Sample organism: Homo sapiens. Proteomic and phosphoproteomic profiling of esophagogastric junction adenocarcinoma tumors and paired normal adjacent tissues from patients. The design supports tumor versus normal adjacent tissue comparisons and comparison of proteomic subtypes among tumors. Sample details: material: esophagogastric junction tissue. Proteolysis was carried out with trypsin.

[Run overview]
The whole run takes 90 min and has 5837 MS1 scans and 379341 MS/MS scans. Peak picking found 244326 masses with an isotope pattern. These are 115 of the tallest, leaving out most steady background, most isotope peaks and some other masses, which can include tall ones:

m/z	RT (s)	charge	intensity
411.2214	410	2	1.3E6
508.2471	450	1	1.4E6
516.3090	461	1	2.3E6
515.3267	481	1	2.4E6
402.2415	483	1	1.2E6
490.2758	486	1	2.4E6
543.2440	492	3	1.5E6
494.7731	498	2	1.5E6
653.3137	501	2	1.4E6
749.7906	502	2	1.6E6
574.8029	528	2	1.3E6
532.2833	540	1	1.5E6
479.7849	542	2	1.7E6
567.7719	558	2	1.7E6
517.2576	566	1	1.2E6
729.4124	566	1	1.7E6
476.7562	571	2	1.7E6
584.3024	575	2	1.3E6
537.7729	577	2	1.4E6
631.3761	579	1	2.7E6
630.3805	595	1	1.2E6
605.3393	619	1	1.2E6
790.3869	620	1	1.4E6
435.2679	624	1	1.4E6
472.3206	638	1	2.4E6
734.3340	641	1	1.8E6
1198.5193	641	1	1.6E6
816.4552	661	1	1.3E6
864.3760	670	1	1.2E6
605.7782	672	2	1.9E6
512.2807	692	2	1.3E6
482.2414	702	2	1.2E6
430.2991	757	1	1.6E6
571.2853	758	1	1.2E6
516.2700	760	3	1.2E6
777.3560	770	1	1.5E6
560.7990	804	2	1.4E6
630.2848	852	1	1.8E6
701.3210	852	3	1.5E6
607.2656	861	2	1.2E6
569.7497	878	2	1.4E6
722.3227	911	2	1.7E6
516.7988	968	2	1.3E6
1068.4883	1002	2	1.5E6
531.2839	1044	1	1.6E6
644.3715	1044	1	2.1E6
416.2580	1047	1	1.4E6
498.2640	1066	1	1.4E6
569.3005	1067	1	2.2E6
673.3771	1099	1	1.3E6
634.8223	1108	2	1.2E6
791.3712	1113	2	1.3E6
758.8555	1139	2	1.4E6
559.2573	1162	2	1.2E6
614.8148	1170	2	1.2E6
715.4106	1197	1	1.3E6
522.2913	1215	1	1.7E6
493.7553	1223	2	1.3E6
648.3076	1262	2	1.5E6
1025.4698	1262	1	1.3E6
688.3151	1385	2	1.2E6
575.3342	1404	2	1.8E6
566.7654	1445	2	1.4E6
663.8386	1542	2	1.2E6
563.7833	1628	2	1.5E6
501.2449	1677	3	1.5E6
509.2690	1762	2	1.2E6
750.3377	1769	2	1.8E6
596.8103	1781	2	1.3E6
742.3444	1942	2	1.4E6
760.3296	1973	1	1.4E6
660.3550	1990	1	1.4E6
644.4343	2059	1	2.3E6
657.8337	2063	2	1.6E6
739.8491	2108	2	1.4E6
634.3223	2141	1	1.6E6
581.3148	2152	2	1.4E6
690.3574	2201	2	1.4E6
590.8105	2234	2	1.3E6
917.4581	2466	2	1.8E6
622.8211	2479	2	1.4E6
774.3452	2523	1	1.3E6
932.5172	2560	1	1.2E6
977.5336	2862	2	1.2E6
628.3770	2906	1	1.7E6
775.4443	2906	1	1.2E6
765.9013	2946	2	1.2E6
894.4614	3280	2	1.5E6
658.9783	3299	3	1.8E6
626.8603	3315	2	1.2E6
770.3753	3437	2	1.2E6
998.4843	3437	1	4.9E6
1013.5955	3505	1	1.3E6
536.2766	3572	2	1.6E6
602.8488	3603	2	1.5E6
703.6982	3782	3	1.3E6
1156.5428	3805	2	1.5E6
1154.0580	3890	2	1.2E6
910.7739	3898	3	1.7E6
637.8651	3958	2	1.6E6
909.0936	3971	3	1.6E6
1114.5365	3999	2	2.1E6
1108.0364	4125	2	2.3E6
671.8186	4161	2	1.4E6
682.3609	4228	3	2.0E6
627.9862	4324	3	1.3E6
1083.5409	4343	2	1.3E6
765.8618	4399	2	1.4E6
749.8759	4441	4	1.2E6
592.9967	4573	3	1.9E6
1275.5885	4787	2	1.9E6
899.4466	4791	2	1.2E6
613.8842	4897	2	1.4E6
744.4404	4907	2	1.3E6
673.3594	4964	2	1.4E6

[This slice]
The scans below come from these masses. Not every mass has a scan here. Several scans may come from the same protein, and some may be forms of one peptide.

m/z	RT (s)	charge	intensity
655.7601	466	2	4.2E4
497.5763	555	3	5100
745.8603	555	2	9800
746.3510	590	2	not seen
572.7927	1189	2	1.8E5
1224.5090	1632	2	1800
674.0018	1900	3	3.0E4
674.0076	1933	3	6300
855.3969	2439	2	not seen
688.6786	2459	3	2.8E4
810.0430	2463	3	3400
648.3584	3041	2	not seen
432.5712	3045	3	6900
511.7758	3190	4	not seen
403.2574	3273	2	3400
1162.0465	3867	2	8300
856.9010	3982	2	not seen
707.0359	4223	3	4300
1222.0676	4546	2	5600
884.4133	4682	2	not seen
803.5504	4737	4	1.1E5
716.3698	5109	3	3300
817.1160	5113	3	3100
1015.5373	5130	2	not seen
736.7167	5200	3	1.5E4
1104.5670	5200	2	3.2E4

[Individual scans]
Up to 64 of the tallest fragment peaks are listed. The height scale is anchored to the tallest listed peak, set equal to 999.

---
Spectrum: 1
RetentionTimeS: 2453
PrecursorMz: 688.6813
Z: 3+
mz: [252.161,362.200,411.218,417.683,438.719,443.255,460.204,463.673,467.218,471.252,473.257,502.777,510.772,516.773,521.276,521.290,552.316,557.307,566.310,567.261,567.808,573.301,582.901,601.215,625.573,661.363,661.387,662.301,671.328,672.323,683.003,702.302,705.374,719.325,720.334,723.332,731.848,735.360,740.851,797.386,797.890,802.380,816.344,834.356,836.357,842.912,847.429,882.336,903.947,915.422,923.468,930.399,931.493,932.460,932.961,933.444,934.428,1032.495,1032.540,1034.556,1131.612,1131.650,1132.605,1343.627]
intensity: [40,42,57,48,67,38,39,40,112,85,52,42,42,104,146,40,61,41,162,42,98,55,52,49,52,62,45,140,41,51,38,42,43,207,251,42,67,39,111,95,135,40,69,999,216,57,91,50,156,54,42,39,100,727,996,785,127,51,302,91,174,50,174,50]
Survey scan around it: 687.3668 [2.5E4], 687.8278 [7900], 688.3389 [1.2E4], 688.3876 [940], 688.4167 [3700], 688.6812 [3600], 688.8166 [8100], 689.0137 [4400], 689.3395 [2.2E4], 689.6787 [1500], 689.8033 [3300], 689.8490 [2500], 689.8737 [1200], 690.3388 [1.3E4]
Fragment annotation: 362.200: y3 +QSK, 662.301: y6 +GQD, 719.325: y7 +G, 834.356: y8 +N(+0.98), 417.683: y8²⁺, 467.218: y9²⁺ +V, 1032.495: y10 +V, 1343.627: y13 +PDV, 672.323: y13²⁺, 740.851: y14²⁺ +H, 797.386: y15²⁺ +I, 903.947: y17²⁺ +NV, 932.460: y18²⁺ +G, 471.252: b5, 1032.540: b10, 516.773: b10²⁺, 1131.612: b11 +V, 566.310: b11²⁺, 460.204: y4-NH3, 702.302: y7-NH3, 816.344: y8-H2O, 915.422: y9-H2O, 731.848: y14-H2O²⁺, 923.468: y18-H2O²⁺, 557.307: b11-H2O²⁺, 842.912: b17-H2O²⁺, 683.003: parent-NH3³⁺, 411.218: int. PDVV, 797.890: y15²⁺ 13C, 932.961: y18²⁺ 13C
Possible peptides:
#1 SLGNVIHPDVVVN(+0.98)GGQDQSK - 99%

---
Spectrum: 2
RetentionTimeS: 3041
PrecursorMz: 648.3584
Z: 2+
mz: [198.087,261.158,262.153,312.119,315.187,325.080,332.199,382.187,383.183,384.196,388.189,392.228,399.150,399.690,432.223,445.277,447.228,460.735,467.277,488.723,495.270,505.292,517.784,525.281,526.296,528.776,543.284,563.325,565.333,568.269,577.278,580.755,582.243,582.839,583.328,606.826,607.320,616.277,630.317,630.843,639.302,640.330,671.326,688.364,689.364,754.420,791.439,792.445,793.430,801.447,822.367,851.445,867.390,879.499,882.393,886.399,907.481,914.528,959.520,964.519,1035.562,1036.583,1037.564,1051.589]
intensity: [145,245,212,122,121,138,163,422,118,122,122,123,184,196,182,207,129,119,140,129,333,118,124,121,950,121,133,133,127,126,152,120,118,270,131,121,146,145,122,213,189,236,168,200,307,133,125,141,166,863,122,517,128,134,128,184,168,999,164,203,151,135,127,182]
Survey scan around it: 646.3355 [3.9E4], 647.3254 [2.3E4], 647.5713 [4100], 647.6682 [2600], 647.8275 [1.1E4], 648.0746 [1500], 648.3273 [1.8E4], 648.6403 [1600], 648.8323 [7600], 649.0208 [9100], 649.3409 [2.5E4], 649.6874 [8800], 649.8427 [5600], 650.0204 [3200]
Fragment annotation: 261.158: y2 +NK, 445.277: y4 +LA, 688.364: y6 +QD, 801.447: y7 +L, 914.528: y8 +L, 1051.589: y9 +H, 526.296: y9²⁺, 582.839: y10²⁺ +L, 382.187: b3 +MLH, 495.270: b4 +L, 851.445: b7 +LQD, 964.519: b8 +L, 1035.562: b9 +A, 543.284: y5-NH3, 671.326: y6-NH3, 392.228: y7-H2O²⁺, 517.784: y9-NH3²⁺, 467.277: a4
Possible peptides:
#1 MLHLLQDLANK - 99%

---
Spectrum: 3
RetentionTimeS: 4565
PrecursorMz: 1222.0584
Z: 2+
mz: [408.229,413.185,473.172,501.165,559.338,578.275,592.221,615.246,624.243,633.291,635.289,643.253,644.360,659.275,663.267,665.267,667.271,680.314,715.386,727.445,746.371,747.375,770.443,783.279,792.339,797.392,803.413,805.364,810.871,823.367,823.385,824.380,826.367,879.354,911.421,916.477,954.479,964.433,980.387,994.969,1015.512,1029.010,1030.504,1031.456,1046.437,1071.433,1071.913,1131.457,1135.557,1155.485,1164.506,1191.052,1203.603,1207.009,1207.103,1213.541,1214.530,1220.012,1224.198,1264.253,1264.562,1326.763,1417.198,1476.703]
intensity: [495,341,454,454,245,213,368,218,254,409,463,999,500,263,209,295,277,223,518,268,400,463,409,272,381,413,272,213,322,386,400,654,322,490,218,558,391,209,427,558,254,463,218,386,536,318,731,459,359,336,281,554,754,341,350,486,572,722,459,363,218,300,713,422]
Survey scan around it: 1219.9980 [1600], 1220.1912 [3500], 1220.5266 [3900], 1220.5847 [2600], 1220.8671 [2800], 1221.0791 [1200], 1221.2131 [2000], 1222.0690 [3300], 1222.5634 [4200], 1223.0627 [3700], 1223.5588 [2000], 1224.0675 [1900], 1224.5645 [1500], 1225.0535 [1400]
Fragment annotation: 633.291: y5, 746.371: y6 +L, 916.477: y8 +AV, 592.221: b5, 663.267: b6 +A, 980.387: b9 +TES, 1213.541: parent-NH3²⁺
Possible peptides:
#1 DDTIM(+15.99)ATESEVTAFAVLDQDQK - 90%

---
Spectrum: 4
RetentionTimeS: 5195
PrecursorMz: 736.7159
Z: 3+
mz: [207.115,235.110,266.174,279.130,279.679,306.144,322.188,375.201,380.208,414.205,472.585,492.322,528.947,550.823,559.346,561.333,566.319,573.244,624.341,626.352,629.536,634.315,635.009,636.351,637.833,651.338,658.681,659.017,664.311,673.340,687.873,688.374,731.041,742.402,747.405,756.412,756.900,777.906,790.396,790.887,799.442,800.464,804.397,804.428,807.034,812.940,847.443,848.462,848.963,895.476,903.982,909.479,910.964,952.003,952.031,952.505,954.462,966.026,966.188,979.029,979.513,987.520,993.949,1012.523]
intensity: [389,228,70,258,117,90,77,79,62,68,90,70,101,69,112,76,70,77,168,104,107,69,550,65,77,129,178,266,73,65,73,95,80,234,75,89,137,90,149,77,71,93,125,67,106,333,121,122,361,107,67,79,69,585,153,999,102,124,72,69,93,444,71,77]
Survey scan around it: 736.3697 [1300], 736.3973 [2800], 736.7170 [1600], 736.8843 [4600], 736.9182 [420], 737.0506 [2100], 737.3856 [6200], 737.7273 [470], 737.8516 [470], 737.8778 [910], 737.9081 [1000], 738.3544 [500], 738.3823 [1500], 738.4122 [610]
Fragment annotation: 279.130: y2 +PY, 804.397: y6, 673.340: y11²⁺, 790.396: y13²⁺ +PH, 952.003: y16²⁺ +PIL, 635.009: y16³⁺, 987.520: y17²⁺ +A, 658.681: y17³⁺, 235.110: b2 +SF, 306.144: b3 +A, 207.115: a2, 731.041: parent-NH3³⁺, 322.188: int. HLA, 375.201: int. VFQ, 659.017: y17³⁺ 13C, 952.505: y16²⁺ 13C
Possible peptides:
#1 SFAPILPHLAEEVFQHIPY - 55%
#2 another sequence or form - 45%

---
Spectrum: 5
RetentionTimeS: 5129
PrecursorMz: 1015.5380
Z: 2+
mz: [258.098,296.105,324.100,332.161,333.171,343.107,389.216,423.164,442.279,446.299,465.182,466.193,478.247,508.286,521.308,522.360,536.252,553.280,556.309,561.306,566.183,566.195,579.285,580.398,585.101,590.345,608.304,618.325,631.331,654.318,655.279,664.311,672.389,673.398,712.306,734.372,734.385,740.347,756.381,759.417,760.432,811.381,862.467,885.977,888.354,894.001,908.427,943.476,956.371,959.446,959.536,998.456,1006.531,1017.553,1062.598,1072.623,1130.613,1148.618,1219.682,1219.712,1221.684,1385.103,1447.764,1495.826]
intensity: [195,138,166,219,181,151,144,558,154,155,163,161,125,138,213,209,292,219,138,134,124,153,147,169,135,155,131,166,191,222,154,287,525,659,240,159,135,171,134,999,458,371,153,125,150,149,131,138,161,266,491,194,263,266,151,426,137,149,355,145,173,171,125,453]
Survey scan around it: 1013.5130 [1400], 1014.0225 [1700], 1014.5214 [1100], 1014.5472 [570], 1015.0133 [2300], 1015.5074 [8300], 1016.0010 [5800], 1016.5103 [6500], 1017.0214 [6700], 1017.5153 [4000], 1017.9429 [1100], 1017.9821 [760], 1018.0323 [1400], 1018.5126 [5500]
Fragment annotation: 446.299: y4, 672.389: y6 +PE, 759.417: y7 +S, 959.536: y9 +TV, 1072.623: y10 +L, 1219.682: y11 +F, 885.977: y16²⁺, 423.164: b3 +VC(+57.02)Y, 536.252: b4 +I, 664.311: b6 +AG, 811.381: b7 +F, 1006.531: parent-H2O²⁺, 389.216: int. IAGF
Possible peptides:
#1 VC(+57.02)YIAGFFLTVSPESVLK - 99%

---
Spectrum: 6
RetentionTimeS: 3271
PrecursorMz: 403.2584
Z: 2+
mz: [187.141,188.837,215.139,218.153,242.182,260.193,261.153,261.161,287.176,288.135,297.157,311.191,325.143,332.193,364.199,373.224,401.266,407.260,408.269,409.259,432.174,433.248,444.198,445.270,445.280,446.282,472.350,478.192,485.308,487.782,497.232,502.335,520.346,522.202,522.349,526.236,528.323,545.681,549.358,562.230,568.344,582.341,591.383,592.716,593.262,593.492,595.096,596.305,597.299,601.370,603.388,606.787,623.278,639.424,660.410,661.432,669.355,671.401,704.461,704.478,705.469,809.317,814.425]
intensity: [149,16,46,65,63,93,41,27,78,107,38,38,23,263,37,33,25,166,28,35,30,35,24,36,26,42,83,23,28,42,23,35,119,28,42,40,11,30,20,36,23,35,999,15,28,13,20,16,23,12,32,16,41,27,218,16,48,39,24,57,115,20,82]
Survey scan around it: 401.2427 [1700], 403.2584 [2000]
Fragment annotation: 260.193: y2 +LK, 520.346: y4 +FL, 591.383: y5 +A, 704.478: y6 +I, 215.139: b2 +TI, 433.248: b4 +AF, 502.335: y4-H2O, 528.323: b5-H2O, 187.141: a2, 445.280: int. IAFL
Possible peptides:
#1 TIAFLLK - 70%
#2 another sequence or form - 30%

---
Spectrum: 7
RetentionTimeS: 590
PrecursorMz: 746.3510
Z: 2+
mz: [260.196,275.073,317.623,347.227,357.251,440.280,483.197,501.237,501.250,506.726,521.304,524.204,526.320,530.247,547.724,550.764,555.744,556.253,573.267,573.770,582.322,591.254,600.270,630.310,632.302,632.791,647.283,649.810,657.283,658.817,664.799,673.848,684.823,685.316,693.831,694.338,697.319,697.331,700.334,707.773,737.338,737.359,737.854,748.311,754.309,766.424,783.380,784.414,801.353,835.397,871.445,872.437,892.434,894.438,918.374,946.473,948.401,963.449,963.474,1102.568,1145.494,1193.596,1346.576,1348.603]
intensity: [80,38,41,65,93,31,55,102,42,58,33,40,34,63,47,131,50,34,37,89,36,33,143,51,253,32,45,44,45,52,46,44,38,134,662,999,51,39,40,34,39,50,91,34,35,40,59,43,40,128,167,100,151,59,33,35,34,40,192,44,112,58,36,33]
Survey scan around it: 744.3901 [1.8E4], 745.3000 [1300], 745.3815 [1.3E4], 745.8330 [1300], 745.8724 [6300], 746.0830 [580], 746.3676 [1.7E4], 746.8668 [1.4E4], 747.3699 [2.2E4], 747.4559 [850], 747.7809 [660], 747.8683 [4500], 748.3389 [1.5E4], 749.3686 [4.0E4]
Fragment annotation: 260.196: y2 +IK, 347.227: y3 +S, 892.434: y9, 963.474: y10 +A, 550.764: y11²⁺ +H, 632.302: y12²⁺ +Y, 600.270: b5, 801.353: b8 +GGS, 1145.494: b11 +TQN(+0.98), 506.726: b10-H2O²⁺, 664.799: b13-NH3²⁺, 737.359: parent-H2O²⁺, 737.854: parent-NH3²⁺
Possible peptides:
#1 VEYHAGGSTQN(+0.98)SIK - 90%
#2 VEYHAGGSTQ(+0.98)NSIK - 10%

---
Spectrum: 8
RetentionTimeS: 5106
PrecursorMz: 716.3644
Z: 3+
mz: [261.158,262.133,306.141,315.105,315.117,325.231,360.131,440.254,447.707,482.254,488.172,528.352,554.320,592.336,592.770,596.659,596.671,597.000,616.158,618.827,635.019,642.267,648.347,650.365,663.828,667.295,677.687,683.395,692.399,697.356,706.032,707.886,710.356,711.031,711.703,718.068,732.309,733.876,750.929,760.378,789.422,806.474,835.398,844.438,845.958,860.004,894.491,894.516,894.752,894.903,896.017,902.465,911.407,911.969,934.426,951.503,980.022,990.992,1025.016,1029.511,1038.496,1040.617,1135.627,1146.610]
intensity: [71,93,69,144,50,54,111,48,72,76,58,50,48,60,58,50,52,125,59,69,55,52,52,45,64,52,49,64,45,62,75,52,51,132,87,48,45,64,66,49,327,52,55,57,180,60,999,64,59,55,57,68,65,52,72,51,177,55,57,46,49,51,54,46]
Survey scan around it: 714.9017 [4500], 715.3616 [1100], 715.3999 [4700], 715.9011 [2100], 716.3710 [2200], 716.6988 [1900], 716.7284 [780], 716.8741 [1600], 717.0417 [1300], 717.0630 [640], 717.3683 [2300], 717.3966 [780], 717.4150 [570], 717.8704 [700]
Fragment annotation: 618.827: y11²⁺, 789.422: y14²⁺ +LDI, 845.958: y15²⁺ +L, 894.491: y16²⁺ +P, 951.503: y17²⁺ +N, 980.022: y18²⁺ +G, 360.131: b4, 710.356: parent-H2O³⁺
Possible peptides:
#1 GMGNPLLDISAVVDKDFLDK - 90%

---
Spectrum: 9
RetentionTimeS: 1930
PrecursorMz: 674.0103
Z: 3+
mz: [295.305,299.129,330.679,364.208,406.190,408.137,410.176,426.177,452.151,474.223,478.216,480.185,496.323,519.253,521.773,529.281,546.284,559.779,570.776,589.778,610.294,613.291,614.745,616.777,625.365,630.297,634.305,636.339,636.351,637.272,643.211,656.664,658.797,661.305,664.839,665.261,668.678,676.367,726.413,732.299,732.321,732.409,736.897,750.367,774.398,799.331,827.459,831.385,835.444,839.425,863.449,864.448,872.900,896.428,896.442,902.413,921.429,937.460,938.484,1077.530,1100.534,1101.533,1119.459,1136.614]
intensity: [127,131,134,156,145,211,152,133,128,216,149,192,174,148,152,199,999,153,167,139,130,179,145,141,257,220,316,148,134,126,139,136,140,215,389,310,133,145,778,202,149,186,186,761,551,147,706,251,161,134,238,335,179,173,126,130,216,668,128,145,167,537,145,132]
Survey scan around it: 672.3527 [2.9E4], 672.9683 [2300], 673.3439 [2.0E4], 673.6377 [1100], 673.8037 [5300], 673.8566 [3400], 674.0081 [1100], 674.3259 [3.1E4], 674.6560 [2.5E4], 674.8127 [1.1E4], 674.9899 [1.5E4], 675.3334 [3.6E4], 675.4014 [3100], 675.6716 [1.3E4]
Fragment annotation: 496.323: y4, 625.365: y5 +E, 726.413: y6 +T, 827.459: y7 +T, 474.223: b4, 750.367: b6 +YL, 863.449: b7 +I, 831.385: b14²⁺, 937.460: b16²⁺ +IV, 938.484: y8-NH3, 570.776: y10-NH3²⁺, 408.137: int. DEY
Possible peptides:
#1 TKDEYLIN(+0.98)SQTTEHIVK - 85%
#2 TKDEYLINSQ(+0.98)TTEHIVK - 10%

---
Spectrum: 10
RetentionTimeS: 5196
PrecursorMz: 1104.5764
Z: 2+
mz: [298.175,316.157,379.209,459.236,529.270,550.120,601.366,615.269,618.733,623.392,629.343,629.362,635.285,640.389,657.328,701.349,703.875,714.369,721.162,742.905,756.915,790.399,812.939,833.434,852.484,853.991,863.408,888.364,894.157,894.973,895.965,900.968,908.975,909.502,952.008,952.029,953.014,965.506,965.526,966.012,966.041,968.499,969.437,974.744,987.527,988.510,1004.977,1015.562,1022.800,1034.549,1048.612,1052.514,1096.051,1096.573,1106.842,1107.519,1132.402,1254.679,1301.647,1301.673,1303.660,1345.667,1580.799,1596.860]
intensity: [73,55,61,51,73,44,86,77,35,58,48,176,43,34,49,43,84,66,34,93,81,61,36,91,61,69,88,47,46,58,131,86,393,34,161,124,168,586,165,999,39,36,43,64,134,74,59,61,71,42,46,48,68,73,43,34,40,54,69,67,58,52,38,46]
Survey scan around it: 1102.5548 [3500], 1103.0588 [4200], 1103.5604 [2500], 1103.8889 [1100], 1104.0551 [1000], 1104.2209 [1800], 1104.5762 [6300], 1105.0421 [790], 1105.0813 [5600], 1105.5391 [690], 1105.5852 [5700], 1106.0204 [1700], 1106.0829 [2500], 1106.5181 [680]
Fragment annotation: 529.270: y4, 657.328: y5 +Q, 1345.667: y11, 790.399: y13²⁺ +PH, 952.008: y16²⁺ +PIL, 987.527: y17²⁺ +A, 629.362: b6, 908.975: b16²⁺, 965.506: b17²⁺ +I, 894.973: y15-NH3²⁺, 601.366: a6, 1096.051: parent-NH3²⁺, 379.209: int. QHI, 966.012: b17²⁺ 13C
Possible peptides:
#1 SFAPILPHLAEEVFQHIPY - 35%
#2 another sequence or form - 65%

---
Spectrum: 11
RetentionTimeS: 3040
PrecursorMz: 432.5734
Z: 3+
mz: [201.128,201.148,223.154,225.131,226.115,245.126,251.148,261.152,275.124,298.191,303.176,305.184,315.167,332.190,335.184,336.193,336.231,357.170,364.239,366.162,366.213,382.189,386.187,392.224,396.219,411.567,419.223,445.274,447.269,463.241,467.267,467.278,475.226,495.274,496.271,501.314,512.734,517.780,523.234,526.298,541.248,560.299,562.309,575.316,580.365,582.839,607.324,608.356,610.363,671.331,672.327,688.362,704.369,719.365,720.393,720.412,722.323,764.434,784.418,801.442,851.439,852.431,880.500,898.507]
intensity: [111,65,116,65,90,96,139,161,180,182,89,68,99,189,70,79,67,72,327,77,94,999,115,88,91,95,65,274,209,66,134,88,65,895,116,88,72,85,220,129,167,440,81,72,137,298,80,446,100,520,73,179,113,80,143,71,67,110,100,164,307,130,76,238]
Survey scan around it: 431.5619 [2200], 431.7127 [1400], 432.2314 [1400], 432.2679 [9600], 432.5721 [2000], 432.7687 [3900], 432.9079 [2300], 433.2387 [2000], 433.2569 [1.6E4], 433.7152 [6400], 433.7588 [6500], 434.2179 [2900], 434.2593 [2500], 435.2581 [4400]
The same neutral mass as scan 2, at another charge and at about the same time. Shared peaks include that scan's b4, b7, y2, y4, y6, y7, y9²⁺ and y10²⁺.
Fragment annotation: 261.152: y2 +NK, 332.190: y3 +A, 445.274: y4 +L, 560.299: y5 +D, 688.362: y6 +Q, 801.442: y7 +L, 526.298: y9²⁺ +HL, 582.839: y10²⁺ +L, 245.126: b2 +ML, 382.189: b3 +H, 495.274: b4 +L, 608.356: b5 +L, 851.439: b7 +QD, 575.316: b10²⁺ +LAN, 315.167: y3-NH3, 671.331: y6-NH3, 784.418: y7-NH3, 392.224: y7-H2O²⁺, 517.780: y9-NH3²⁺, 467.278: a4, 580.365: a5, 223.154: int. LH-CO, 251.148: int. LH
Possible peptides:
#1 MLHLLQDLANK - 99%

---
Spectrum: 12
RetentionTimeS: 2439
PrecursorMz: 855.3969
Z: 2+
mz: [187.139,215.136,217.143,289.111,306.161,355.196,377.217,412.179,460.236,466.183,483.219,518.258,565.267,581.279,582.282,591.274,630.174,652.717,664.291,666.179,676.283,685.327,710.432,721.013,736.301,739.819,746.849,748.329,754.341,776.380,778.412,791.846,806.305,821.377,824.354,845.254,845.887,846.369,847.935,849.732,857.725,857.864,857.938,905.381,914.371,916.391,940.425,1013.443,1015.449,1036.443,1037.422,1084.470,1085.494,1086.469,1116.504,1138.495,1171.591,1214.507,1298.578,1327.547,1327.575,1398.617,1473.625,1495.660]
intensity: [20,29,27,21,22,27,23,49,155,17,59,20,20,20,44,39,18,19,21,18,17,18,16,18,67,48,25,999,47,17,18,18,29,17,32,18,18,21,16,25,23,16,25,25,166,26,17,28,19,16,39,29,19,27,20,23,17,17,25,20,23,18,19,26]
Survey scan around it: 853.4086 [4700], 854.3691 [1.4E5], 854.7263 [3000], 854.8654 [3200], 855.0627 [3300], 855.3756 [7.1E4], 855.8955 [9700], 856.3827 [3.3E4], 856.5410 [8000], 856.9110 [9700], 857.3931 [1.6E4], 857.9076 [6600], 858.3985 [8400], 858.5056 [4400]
Fragment annotation: 460.236: y4, 591.274: y5 +M, 754.341: y6 +Y, 914.371: y7 +C(+57.02), 1013.443: y8 +V, 1084.470: y9 +A, 1327.575: y11 +NE, 664.291: y11²⁺, 1398.617: y12 +A, 1495.660: y13 +P, 748.329: y13²⁺, 215.136: b2 +TI, 739.819: y13-NH3²⁺, 778.412: b8-H2O, 412.179: int. PANE, 483.219: int. PANEA, 582.282: int. PANEAV
Possible peptides:
#1 TIPANEAVC(+57.02)YMPESK - 99%

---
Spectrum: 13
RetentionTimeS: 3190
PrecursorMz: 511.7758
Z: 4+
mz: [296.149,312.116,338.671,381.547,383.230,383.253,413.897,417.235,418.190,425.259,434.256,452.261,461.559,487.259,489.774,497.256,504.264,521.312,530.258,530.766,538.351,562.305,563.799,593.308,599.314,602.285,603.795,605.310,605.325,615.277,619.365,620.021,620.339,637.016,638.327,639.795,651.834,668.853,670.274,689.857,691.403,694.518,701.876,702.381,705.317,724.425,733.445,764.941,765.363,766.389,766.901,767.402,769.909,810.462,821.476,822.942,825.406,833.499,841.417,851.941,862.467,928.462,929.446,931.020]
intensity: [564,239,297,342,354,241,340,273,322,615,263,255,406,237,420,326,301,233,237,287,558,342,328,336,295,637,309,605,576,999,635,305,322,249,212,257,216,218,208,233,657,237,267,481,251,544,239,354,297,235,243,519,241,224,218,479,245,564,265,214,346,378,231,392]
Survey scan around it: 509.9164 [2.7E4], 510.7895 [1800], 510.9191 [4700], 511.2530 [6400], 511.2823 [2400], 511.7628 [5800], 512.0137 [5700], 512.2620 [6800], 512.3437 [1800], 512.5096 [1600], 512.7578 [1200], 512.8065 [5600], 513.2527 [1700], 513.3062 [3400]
Fragment annotation: 425.259: y3 +LHR, 538.351: y4 +I, 724.425: y5 +W, 563.799: y8²⁺ +HQH, 620.339: y9²⁺ +L, 413.897: y9³⁺, 701.876: y10²⁺ +Y, 766.389: y11²⁺ +E, 822.942: y12²⁺ +L, 521.312: y4-NH3, 651.834: b11-H2O²⁺
Possible peptides:
#1 TLQGLEYLHQHWILHR - 99%

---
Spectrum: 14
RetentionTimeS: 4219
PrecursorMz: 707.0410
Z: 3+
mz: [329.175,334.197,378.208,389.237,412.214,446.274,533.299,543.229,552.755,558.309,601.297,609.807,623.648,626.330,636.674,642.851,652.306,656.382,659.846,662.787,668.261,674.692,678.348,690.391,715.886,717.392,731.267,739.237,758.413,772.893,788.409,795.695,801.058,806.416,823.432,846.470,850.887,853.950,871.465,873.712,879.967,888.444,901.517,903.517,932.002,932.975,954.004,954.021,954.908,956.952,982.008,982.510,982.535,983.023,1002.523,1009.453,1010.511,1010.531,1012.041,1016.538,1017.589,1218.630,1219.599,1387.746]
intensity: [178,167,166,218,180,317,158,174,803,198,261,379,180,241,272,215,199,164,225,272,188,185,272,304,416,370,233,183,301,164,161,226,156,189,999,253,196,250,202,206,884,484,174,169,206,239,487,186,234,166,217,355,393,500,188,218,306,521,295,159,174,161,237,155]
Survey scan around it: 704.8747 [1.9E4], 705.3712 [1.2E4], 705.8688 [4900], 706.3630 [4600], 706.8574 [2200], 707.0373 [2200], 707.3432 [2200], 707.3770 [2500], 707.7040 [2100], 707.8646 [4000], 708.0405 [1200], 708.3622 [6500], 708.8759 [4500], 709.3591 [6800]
Fragment annotation: 888.444: y7, 1016.538: y8 +K, 1218.630: y10 +SD, 609.807: y10²⁺, 715.886: y12²⁺ +LV, 823.432: y14²⁺ +SQ, 879.967: y15²⁺ +L, 982.008: y17²⁺ +GF, 1010.531: y18²⁺ +G, 901.517: b9, 601.297: y10-NH3²⁺, 871.465: y15-NH3²⁺, 982.510: y17²⁺ 13C
Possible peptides:
#1 VGGFLSQLVSDKPLTEC(+57.02)IR - 85%
#2 another sequence or form - 15%

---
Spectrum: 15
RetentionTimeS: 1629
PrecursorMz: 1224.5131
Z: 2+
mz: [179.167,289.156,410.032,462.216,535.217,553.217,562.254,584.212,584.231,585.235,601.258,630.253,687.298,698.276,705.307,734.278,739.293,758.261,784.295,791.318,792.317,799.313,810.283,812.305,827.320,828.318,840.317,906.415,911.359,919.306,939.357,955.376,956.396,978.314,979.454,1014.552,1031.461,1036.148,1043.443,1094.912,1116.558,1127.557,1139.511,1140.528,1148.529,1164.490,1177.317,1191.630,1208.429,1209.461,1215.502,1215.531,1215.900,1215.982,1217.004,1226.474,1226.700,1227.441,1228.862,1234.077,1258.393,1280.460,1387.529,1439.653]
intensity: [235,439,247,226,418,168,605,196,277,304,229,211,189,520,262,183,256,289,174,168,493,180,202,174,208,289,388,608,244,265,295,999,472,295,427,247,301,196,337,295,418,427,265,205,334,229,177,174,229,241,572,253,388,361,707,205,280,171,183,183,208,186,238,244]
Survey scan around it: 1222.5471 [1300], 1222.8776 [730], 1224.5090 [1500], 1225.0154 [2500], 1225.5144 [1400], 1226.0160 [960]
Fragment annotation: 289.156: y2 +NR, 562.254: y5 +TGD, 906.415: y8 +AC(+57.02)I, 584.231: b4, 698.276: b5 +N, 827.320: b6 +E, 955.376: b7 +Q, 810.283: b6-NH3, 1215.502: parent-H2O²⁺, 1215.982: parent-NH3²⁺, 535.217: int. YEQN
Possible peptides:
#1 YYEQNEQPTGTC(+57.02)AAC(+57.02)ITGDNR - 80%
#2 another sequence or form - 20%

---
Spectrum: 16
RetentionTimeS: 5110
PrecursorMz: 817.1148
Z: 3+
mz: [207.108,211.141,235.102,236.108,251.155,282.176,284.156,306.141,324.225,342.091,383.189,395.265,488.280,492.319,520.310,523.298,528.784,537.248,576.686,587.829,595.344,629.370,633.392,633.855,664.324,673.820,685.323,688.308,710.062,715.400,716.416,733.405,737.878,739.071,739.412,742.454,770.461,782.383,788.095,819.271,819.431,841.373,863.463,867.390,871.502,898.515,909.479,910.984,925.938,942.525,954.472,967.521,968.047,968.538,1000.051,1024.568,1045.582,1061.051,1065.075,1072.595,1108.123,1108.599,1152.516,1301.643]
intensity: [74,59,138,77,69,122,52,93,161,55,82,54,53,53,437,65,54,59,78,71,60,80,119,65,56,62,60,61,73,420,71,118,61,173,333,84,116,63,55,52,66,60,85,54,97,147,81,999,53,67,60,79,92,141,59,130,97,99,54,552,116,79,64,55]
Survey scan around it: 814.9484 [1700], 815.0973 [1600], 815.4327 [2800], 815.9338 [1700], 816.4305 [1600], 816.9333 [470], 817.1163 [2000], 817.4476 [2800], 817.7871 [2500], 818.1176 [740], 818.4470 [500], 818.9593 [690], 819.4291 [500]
Fragment annotation: 520.310: y4, 633.392: y5 +I, 770.461: y6 +H, 898.515: y7 +Q, 1045.582: y8 +F, 523.298: y8²⁺, 910.984: y15²⁺, 967.521: y16²⁺ +L, 1072.595: y18²⁺ +PI, 715.400: y18³⁺, 1108.123: y19²⁺ +A, 306.141: b3 +SFA, 629.370: b6 +PIL, 863.463: b8 +PH, 324.225: int. PIL, 395.265: int. APIL
Possible peptides:
#1 SFAPILPHLAEEVFQHIPYIK - 99%

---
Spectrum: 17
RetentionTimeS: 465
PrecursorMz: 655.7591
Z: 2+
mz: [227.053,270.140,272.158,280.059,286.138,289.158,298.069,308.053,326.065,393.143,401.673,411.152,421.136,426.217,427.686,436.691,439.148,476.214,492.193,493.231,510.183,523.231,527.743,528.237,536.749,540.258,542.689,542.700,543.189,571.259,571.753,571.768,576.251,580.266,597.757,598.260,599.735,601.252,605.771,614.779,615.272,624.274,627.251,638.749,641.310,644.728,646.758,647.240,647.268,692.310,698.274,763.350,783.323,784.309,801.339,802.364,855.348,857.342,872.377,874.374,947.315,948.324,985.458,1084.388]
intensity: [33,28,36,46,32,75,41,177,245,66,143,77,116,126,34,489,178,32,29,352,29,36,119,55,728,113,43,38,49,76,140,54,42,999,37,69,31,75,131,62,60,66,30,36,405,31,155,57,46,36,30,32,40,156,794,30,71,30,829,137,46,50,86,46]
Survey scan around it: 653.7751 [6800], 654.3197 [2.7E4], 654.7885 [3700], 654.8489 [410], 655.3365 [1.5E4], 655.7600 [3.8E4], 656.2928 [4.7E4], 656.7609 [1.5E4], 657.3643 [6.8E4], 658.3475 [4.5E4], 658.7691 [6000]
Fragment annotation: no ion series assigned
Possible peptides: none found

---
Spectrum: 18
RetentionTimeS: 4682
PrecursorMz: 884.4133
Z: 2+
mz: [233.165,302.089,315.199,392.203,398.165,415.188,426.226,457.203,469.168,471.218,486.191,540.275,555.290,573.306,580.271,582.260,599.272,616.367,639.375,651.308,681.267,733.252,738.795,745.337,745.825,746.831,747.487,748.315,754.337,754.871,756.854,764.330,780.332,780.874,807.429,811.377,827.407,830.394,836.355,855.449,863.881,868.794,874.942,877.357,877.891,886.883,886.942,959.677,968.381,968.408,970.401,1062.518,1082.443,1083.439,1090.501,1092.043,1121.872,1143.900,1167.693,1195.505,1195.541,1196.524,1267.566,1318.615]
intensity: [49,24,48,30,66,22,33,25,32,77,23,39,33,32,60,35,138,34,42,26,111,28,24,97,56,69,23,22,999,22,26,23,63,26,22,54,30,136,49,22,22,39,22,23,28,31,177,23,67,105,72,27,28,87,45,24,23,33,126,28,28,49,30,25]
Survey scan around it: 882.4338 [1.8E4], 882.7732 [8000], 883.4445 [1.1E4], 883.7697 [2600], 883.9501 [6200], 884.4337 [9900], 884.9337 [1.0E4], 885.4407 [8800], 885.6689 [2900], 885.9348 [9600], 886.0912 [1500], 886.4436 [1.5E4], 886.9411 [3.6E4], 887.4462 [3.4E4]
Fragment annotation: 681.267: y5, 780.332: y6 +V, 968.408: y8 +GM, 1082.443: y9 +N, 1195.541: y10 +L, 754.337: y14²⁺, 573.306: b6, 745.337: y14-H2O²⁺, 745.825: y14-NH3²⁺, 555.290: b6-H2O, 233.165: a2, 540.275: int. PGSALN
Possible peptides:
#1 FIPGSALNGMVEMMDR - 90%

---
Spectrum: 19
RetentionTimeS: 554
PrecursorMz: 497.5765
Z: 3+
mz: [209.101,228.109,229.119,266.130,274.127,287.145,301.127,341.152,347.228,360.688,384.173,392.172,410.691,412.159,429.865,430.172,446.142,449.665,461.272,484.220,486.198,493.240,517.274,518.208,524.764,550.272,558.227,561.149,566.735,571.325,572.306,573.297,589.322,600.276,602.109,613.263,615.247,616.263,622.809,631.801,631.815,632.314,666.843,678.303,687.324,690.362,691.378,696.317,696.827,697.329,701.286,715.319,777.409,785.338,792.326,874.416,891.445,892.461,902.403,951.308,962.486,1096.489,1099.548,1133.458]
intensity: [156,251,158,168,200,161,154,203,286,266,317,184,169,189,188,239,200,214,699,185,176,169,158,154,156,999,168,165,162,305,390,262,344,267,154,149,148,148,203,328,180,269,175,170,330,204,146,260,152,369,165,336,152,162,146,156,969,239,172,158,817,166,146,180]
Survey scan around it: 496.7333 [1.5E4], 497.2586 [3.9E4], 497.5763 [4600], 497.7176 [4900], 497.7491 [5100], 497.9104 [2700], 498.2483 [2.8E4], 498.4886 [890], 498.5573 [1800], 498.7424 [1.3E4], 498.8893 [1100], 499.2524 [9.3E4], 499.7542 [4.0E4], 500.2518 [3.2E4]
Relative to scan 7, this peptide measures about 0.98 Da lighter. Shared peaks include scan 7's b5 and y3. Moved by the same mass, divided by the ion's charge: scan 7's y9 to 891.445, y10 to 962.486, y11²⁺ to 550.272, y12²⁺ to 631.815.
Fragment annotation: 347.228: y3 +SIK, 461.272: y4 +N, 589.322: y5 +Q, 777.409: y7 +ST, 891.445: y9 +GG, 962.486: y10 +A, 1099.548: y11 +H, 550.272: y11²⁺, 631.815: y12²⁺ +Y, 229.119: b2 +VE, 600.276: b5 +YHA, 902.403: b9, 616.263: b12²⁺ +QNS, 571.325: y5-H2O, 572.306: y5-NH3, 874.416: y9-NH3, 622.809: y12-H2O²⁺, 687.324: y13-H2O²⁺, 696.317: b7-H2O, 392.172: b8-H2O²⁺, 209.101: int. HA, 301.127: int. YH, 412.159: int. EYH-H2O, 430.172: int. EYH, 632.314: y12²⁺ 13C
Possible peptides:
#1 VEYHAGGSTQNSIK - 99%

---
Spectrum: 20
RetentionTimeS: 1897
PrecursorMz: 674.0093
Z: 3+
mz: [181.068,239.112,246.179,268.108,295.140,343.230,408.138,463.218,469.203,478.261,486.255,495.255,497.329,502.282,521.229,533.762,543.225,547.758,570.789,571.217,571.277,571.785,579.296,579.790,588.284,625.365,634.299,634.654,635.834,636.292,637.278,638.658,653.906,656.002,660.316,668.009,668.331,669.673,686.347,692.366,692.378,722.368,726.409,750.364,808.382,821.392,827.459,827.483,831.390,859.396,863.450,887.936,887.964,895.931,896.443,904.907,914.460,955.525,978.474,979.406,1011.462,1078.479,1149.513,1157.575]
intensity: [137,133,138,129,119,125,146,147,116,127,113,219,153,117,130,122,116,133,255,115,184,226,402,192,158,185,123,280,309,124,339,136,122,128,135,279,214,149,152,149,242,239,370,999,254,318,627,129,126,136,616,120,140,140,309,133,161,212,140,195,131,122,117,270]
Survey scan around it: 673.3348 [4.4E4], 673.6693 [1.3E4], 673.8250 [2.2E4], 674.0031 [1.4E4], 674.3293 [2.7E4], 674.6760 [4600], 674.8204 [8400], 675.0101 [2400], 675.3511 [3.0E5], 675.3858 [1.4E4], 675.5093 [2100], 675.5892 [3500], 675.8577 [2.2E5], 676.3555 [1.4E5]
The same precursor as scan 9. Recurring here: that scan's b6, b7, b14²⁺, y5, y6 and y7.
Fragment annotation: 246.179: y2 +VK, 625.365: y5 +EHI, 726.409: y6 +T, 827.459: y7 +T, 955.525: y8 +Q, 478.261: y8²⁺, 1157.575: y10 +N(+0.98)S, 579.296: y10²⁺, 635.834: y11²⁺ +I, 692.378: y12²⁺ +L, 895.931: y15²⁺ +DEY, 637.278: b5, 750.364: b6 +L, 863.450: b7 +I, 978.474: b8 +N(+0.98), 831.390: b14²⁺, 887.936: b15²⁺ +I, 570.789: y10-NH3²⁺, 588.284: b10-H2O²⁺, 722.368: a6, 668.009: parent-H2O³⁺, 668.331: parent-NH3³⁺, 408.138: int. DEY, 469.203: int. TTEH
Possible peptides:
#1 TKDEYLIN(+0.98)SQTTEHIVK - 95%

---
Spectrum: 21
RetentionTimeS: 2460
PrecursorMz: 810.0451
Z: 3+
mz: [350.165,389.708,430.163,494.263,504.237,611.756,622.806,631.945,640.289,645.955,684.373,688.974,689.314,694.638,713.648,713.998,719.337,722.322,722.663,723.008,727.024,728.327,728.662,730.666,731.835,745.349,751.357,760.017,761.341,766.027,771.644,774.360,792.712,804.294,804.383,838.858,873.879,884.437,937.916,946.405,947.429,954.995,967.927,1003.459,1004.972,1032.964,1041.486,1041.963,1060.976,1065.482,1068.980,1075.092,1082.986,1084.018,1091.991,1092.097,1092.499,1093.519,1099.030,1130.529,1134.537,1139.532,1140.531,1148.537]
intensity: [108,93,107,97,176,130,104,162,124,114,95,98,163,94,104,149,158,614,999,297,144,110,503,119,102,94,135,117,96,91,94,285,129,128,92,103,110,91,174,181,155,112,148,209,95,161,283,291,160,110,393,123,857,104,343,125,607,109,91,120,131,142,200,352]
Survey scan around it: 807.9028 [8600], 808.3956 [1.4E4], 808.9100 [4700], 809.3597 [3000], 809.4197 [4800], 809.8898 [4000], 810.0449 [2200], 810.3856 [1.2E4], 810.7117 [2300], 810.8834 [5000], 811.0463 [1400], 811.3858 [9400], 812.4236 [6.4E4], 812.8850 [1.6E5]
Fragment annotation: 494.263: y4, 1068.980: y19²⁺, 504.237: b4, 761.341: b6 +EQ, 873.879: b15²⁺, 967.927: b17²⁺ +ST, 1041.486: b18²⁺ +F, 1091.991: b19²⁺ +T, 1148.537: b20²⁺ +I, 1032.964: b18-NH3²⁺, 1082.986: b19-H2O²⁺, 1139.532: b20-H2O²⁺, 804.383: parent-NH3³⁺, 1092.499: b19²⁺ 13C
Possible peptides:
#1 YKPDEQPSLMPHHDASTFTIN - 70%
#2 another sequence or form - 30%

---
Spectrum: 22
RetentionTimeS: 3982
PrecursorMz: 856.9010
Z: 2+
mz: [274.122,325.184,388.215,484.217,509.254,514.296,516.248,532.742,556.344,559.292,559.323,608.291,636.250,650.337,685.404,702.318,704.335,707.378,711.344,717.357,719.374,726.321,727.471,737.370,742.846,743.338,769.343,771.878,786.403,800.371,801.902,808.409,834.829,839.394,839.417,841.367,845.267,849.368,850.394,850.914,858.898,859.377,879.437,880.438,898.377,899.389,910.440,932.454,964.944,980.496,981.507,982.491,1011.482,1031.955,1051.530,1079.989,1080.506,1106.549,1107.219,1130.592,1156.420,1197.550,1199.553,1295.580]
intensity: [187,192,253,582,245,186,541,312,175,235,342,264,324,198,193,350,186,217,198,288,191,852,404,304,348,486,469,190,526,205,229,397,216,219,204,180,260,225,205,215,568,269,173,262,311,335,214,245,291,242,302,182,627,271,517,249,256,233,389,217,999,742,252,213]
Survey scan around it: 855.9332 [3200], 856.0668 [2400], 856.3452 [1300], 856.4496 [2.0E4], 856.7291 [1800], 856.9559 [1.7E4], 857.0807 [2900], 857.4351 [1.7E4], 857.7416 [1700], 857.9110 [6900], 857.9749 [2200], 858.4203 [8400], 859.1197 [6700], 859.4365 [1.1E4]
Fragment annotation: 769.343: y6, 898.377: y7 +E, 1011.482: y8 +L, 1197.550: y9 +W, 516.248: b5, 702.318: b6 +W
Possible peptides:
#1 EAAMLWLEYNTESR - 90%

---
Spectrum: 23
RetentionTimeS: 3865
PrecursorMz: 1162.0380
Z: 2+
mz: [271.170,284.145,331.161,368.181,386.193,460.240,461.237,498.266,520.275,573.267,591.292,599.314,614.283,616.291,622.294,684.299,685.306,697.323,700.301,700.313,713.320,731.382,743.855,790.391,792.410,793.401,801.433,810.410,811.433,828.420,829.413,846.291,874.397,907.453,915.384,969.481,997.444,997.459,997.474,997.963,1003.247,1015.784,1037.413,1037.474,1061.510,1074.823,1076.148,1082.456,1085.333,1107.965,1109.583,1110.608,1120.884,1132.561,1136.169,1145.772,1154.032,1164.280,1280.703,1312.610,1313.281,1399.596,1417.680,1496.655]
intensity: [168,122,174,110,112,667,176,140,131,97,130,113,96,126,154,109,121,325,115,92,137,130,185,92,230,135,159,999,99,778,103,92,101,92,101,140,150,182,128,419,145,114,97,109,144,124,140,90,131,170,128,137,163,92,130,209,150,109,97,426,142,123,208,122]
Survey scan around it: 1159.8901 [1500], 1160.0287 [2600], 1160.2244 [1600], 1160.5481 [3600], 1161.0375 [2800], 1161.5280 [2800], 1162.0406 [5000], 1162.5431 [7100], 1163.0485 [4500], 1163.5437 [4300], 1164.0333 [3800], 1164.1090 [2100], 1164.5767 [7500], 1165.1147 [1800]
Fragment annotation: 460.240: y4, 591.292: y5 +M, 331.161: b3 +TTQ, 614.283: b5 +PW, 828.420: b7 +TI, 573.267: y5-H2O, 697.323: b6-H2O, 810.410: b7-H2O, 907.453: b8-H2O
Possible peptides:
#1 TTQPWTIPANEAVC(+57.02)YMPESK - 55%
#2 another sequence or form - 45%

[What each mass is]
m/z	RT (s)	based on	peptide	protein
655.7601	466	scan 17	unknown	-
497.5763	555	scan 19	VEYHAGGSTQNSIK	ADK
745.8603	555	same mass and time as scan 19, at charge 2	VEYHAGGSTQNSIK	ADK
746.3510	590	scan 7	VEYHAGGSTQN(+0.98)SIK (site uncertain)	ADK
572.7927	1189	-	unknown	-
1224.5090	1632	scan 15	YYEQNEQPTGTC(+57.02)AAC(+57.02)ITGDNR (uncertain)	ADK, if the peptide is right
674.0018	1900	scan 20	TKDEYLIN(+0.98)SQTTEHIVK	IARS2
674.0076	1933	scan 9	TKDEYLIN(+0.98)SQTTEHIVK (site uncertain)	IARS2
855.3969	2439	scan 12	TIPANEAVC(+57.02)YMPESK	IARS2
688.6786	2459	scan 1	SLGNVIHPDVVVN(+0.98)GGQDQSK	IARS2
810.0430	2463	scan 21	YKPDEQPSLMPHHDASTFTIN (uncertain)	PLOD1, if the peptide is right
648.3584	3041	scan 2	MLHLLQDLANK	IARS2
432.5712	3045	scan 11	MLHLLQDLANK	IARS2
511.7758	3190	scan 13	TLQGLEYLHQHWILHR	CDK7
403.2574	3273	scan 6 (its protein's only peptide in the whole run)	TIAFLLK (uncertain)	MIPOL1, if the peptide is right (rests on one peptide)
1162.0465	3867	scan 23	TTQPWTIPANEAVC(+57.02)YMPESK (uncertain)	IARS2, if the peptide is right
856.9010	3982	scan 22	EAAMLWLEYNTESR	KBTBD2
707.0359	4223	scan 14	VGGFLSQLVSDKPLTEC(+57.02)IR	ADK
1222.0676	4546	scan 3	DDTIM(+15.99)ATESEVTAFAVLDQDQK	ADK
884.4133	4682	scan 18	FIPGSALNGMVEMMDR	IARS2
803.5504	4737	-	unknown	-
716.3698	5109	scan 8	GMGNPLLDISAVVDKDFLDK	ADK
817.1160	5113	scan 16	SFAPILPHLAEEVFQHIPYIK	IARS2
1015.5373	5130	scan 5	VC(+57.02)YIAGFFLTVSPESVLK	ADK
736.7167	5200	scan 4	SFAPILPHLAEEVFQHIPY (uncertain)	IARS2, if the peptide is right
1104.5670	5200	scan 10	SFAPILPHLAEEVFQHIPY (only a guess)	IARS2, if the peptide is right

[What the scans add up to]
- Scans 1, 2, 9, 11, 12, 16, 18 and 20: 6 peptides of Isoleucine--tRNA ligase, mitochondrial (IARS2, Q9NSE4). These scans cover residues 303-317, 501-516, 539-555, 668-687, 759-769 and 833-853 of its 1012 residues. Scans 4, 10 and 23 may belong here too.
- Scans 3, 5, 7, 8, 14 and 19: 5 peptides of Adenosine kinase (ADK, P55263). These scans cover residues 28-47, 75-88, 181-198, 286-307 and 320-338 of its 362 residues. Scan 15 may belong here too.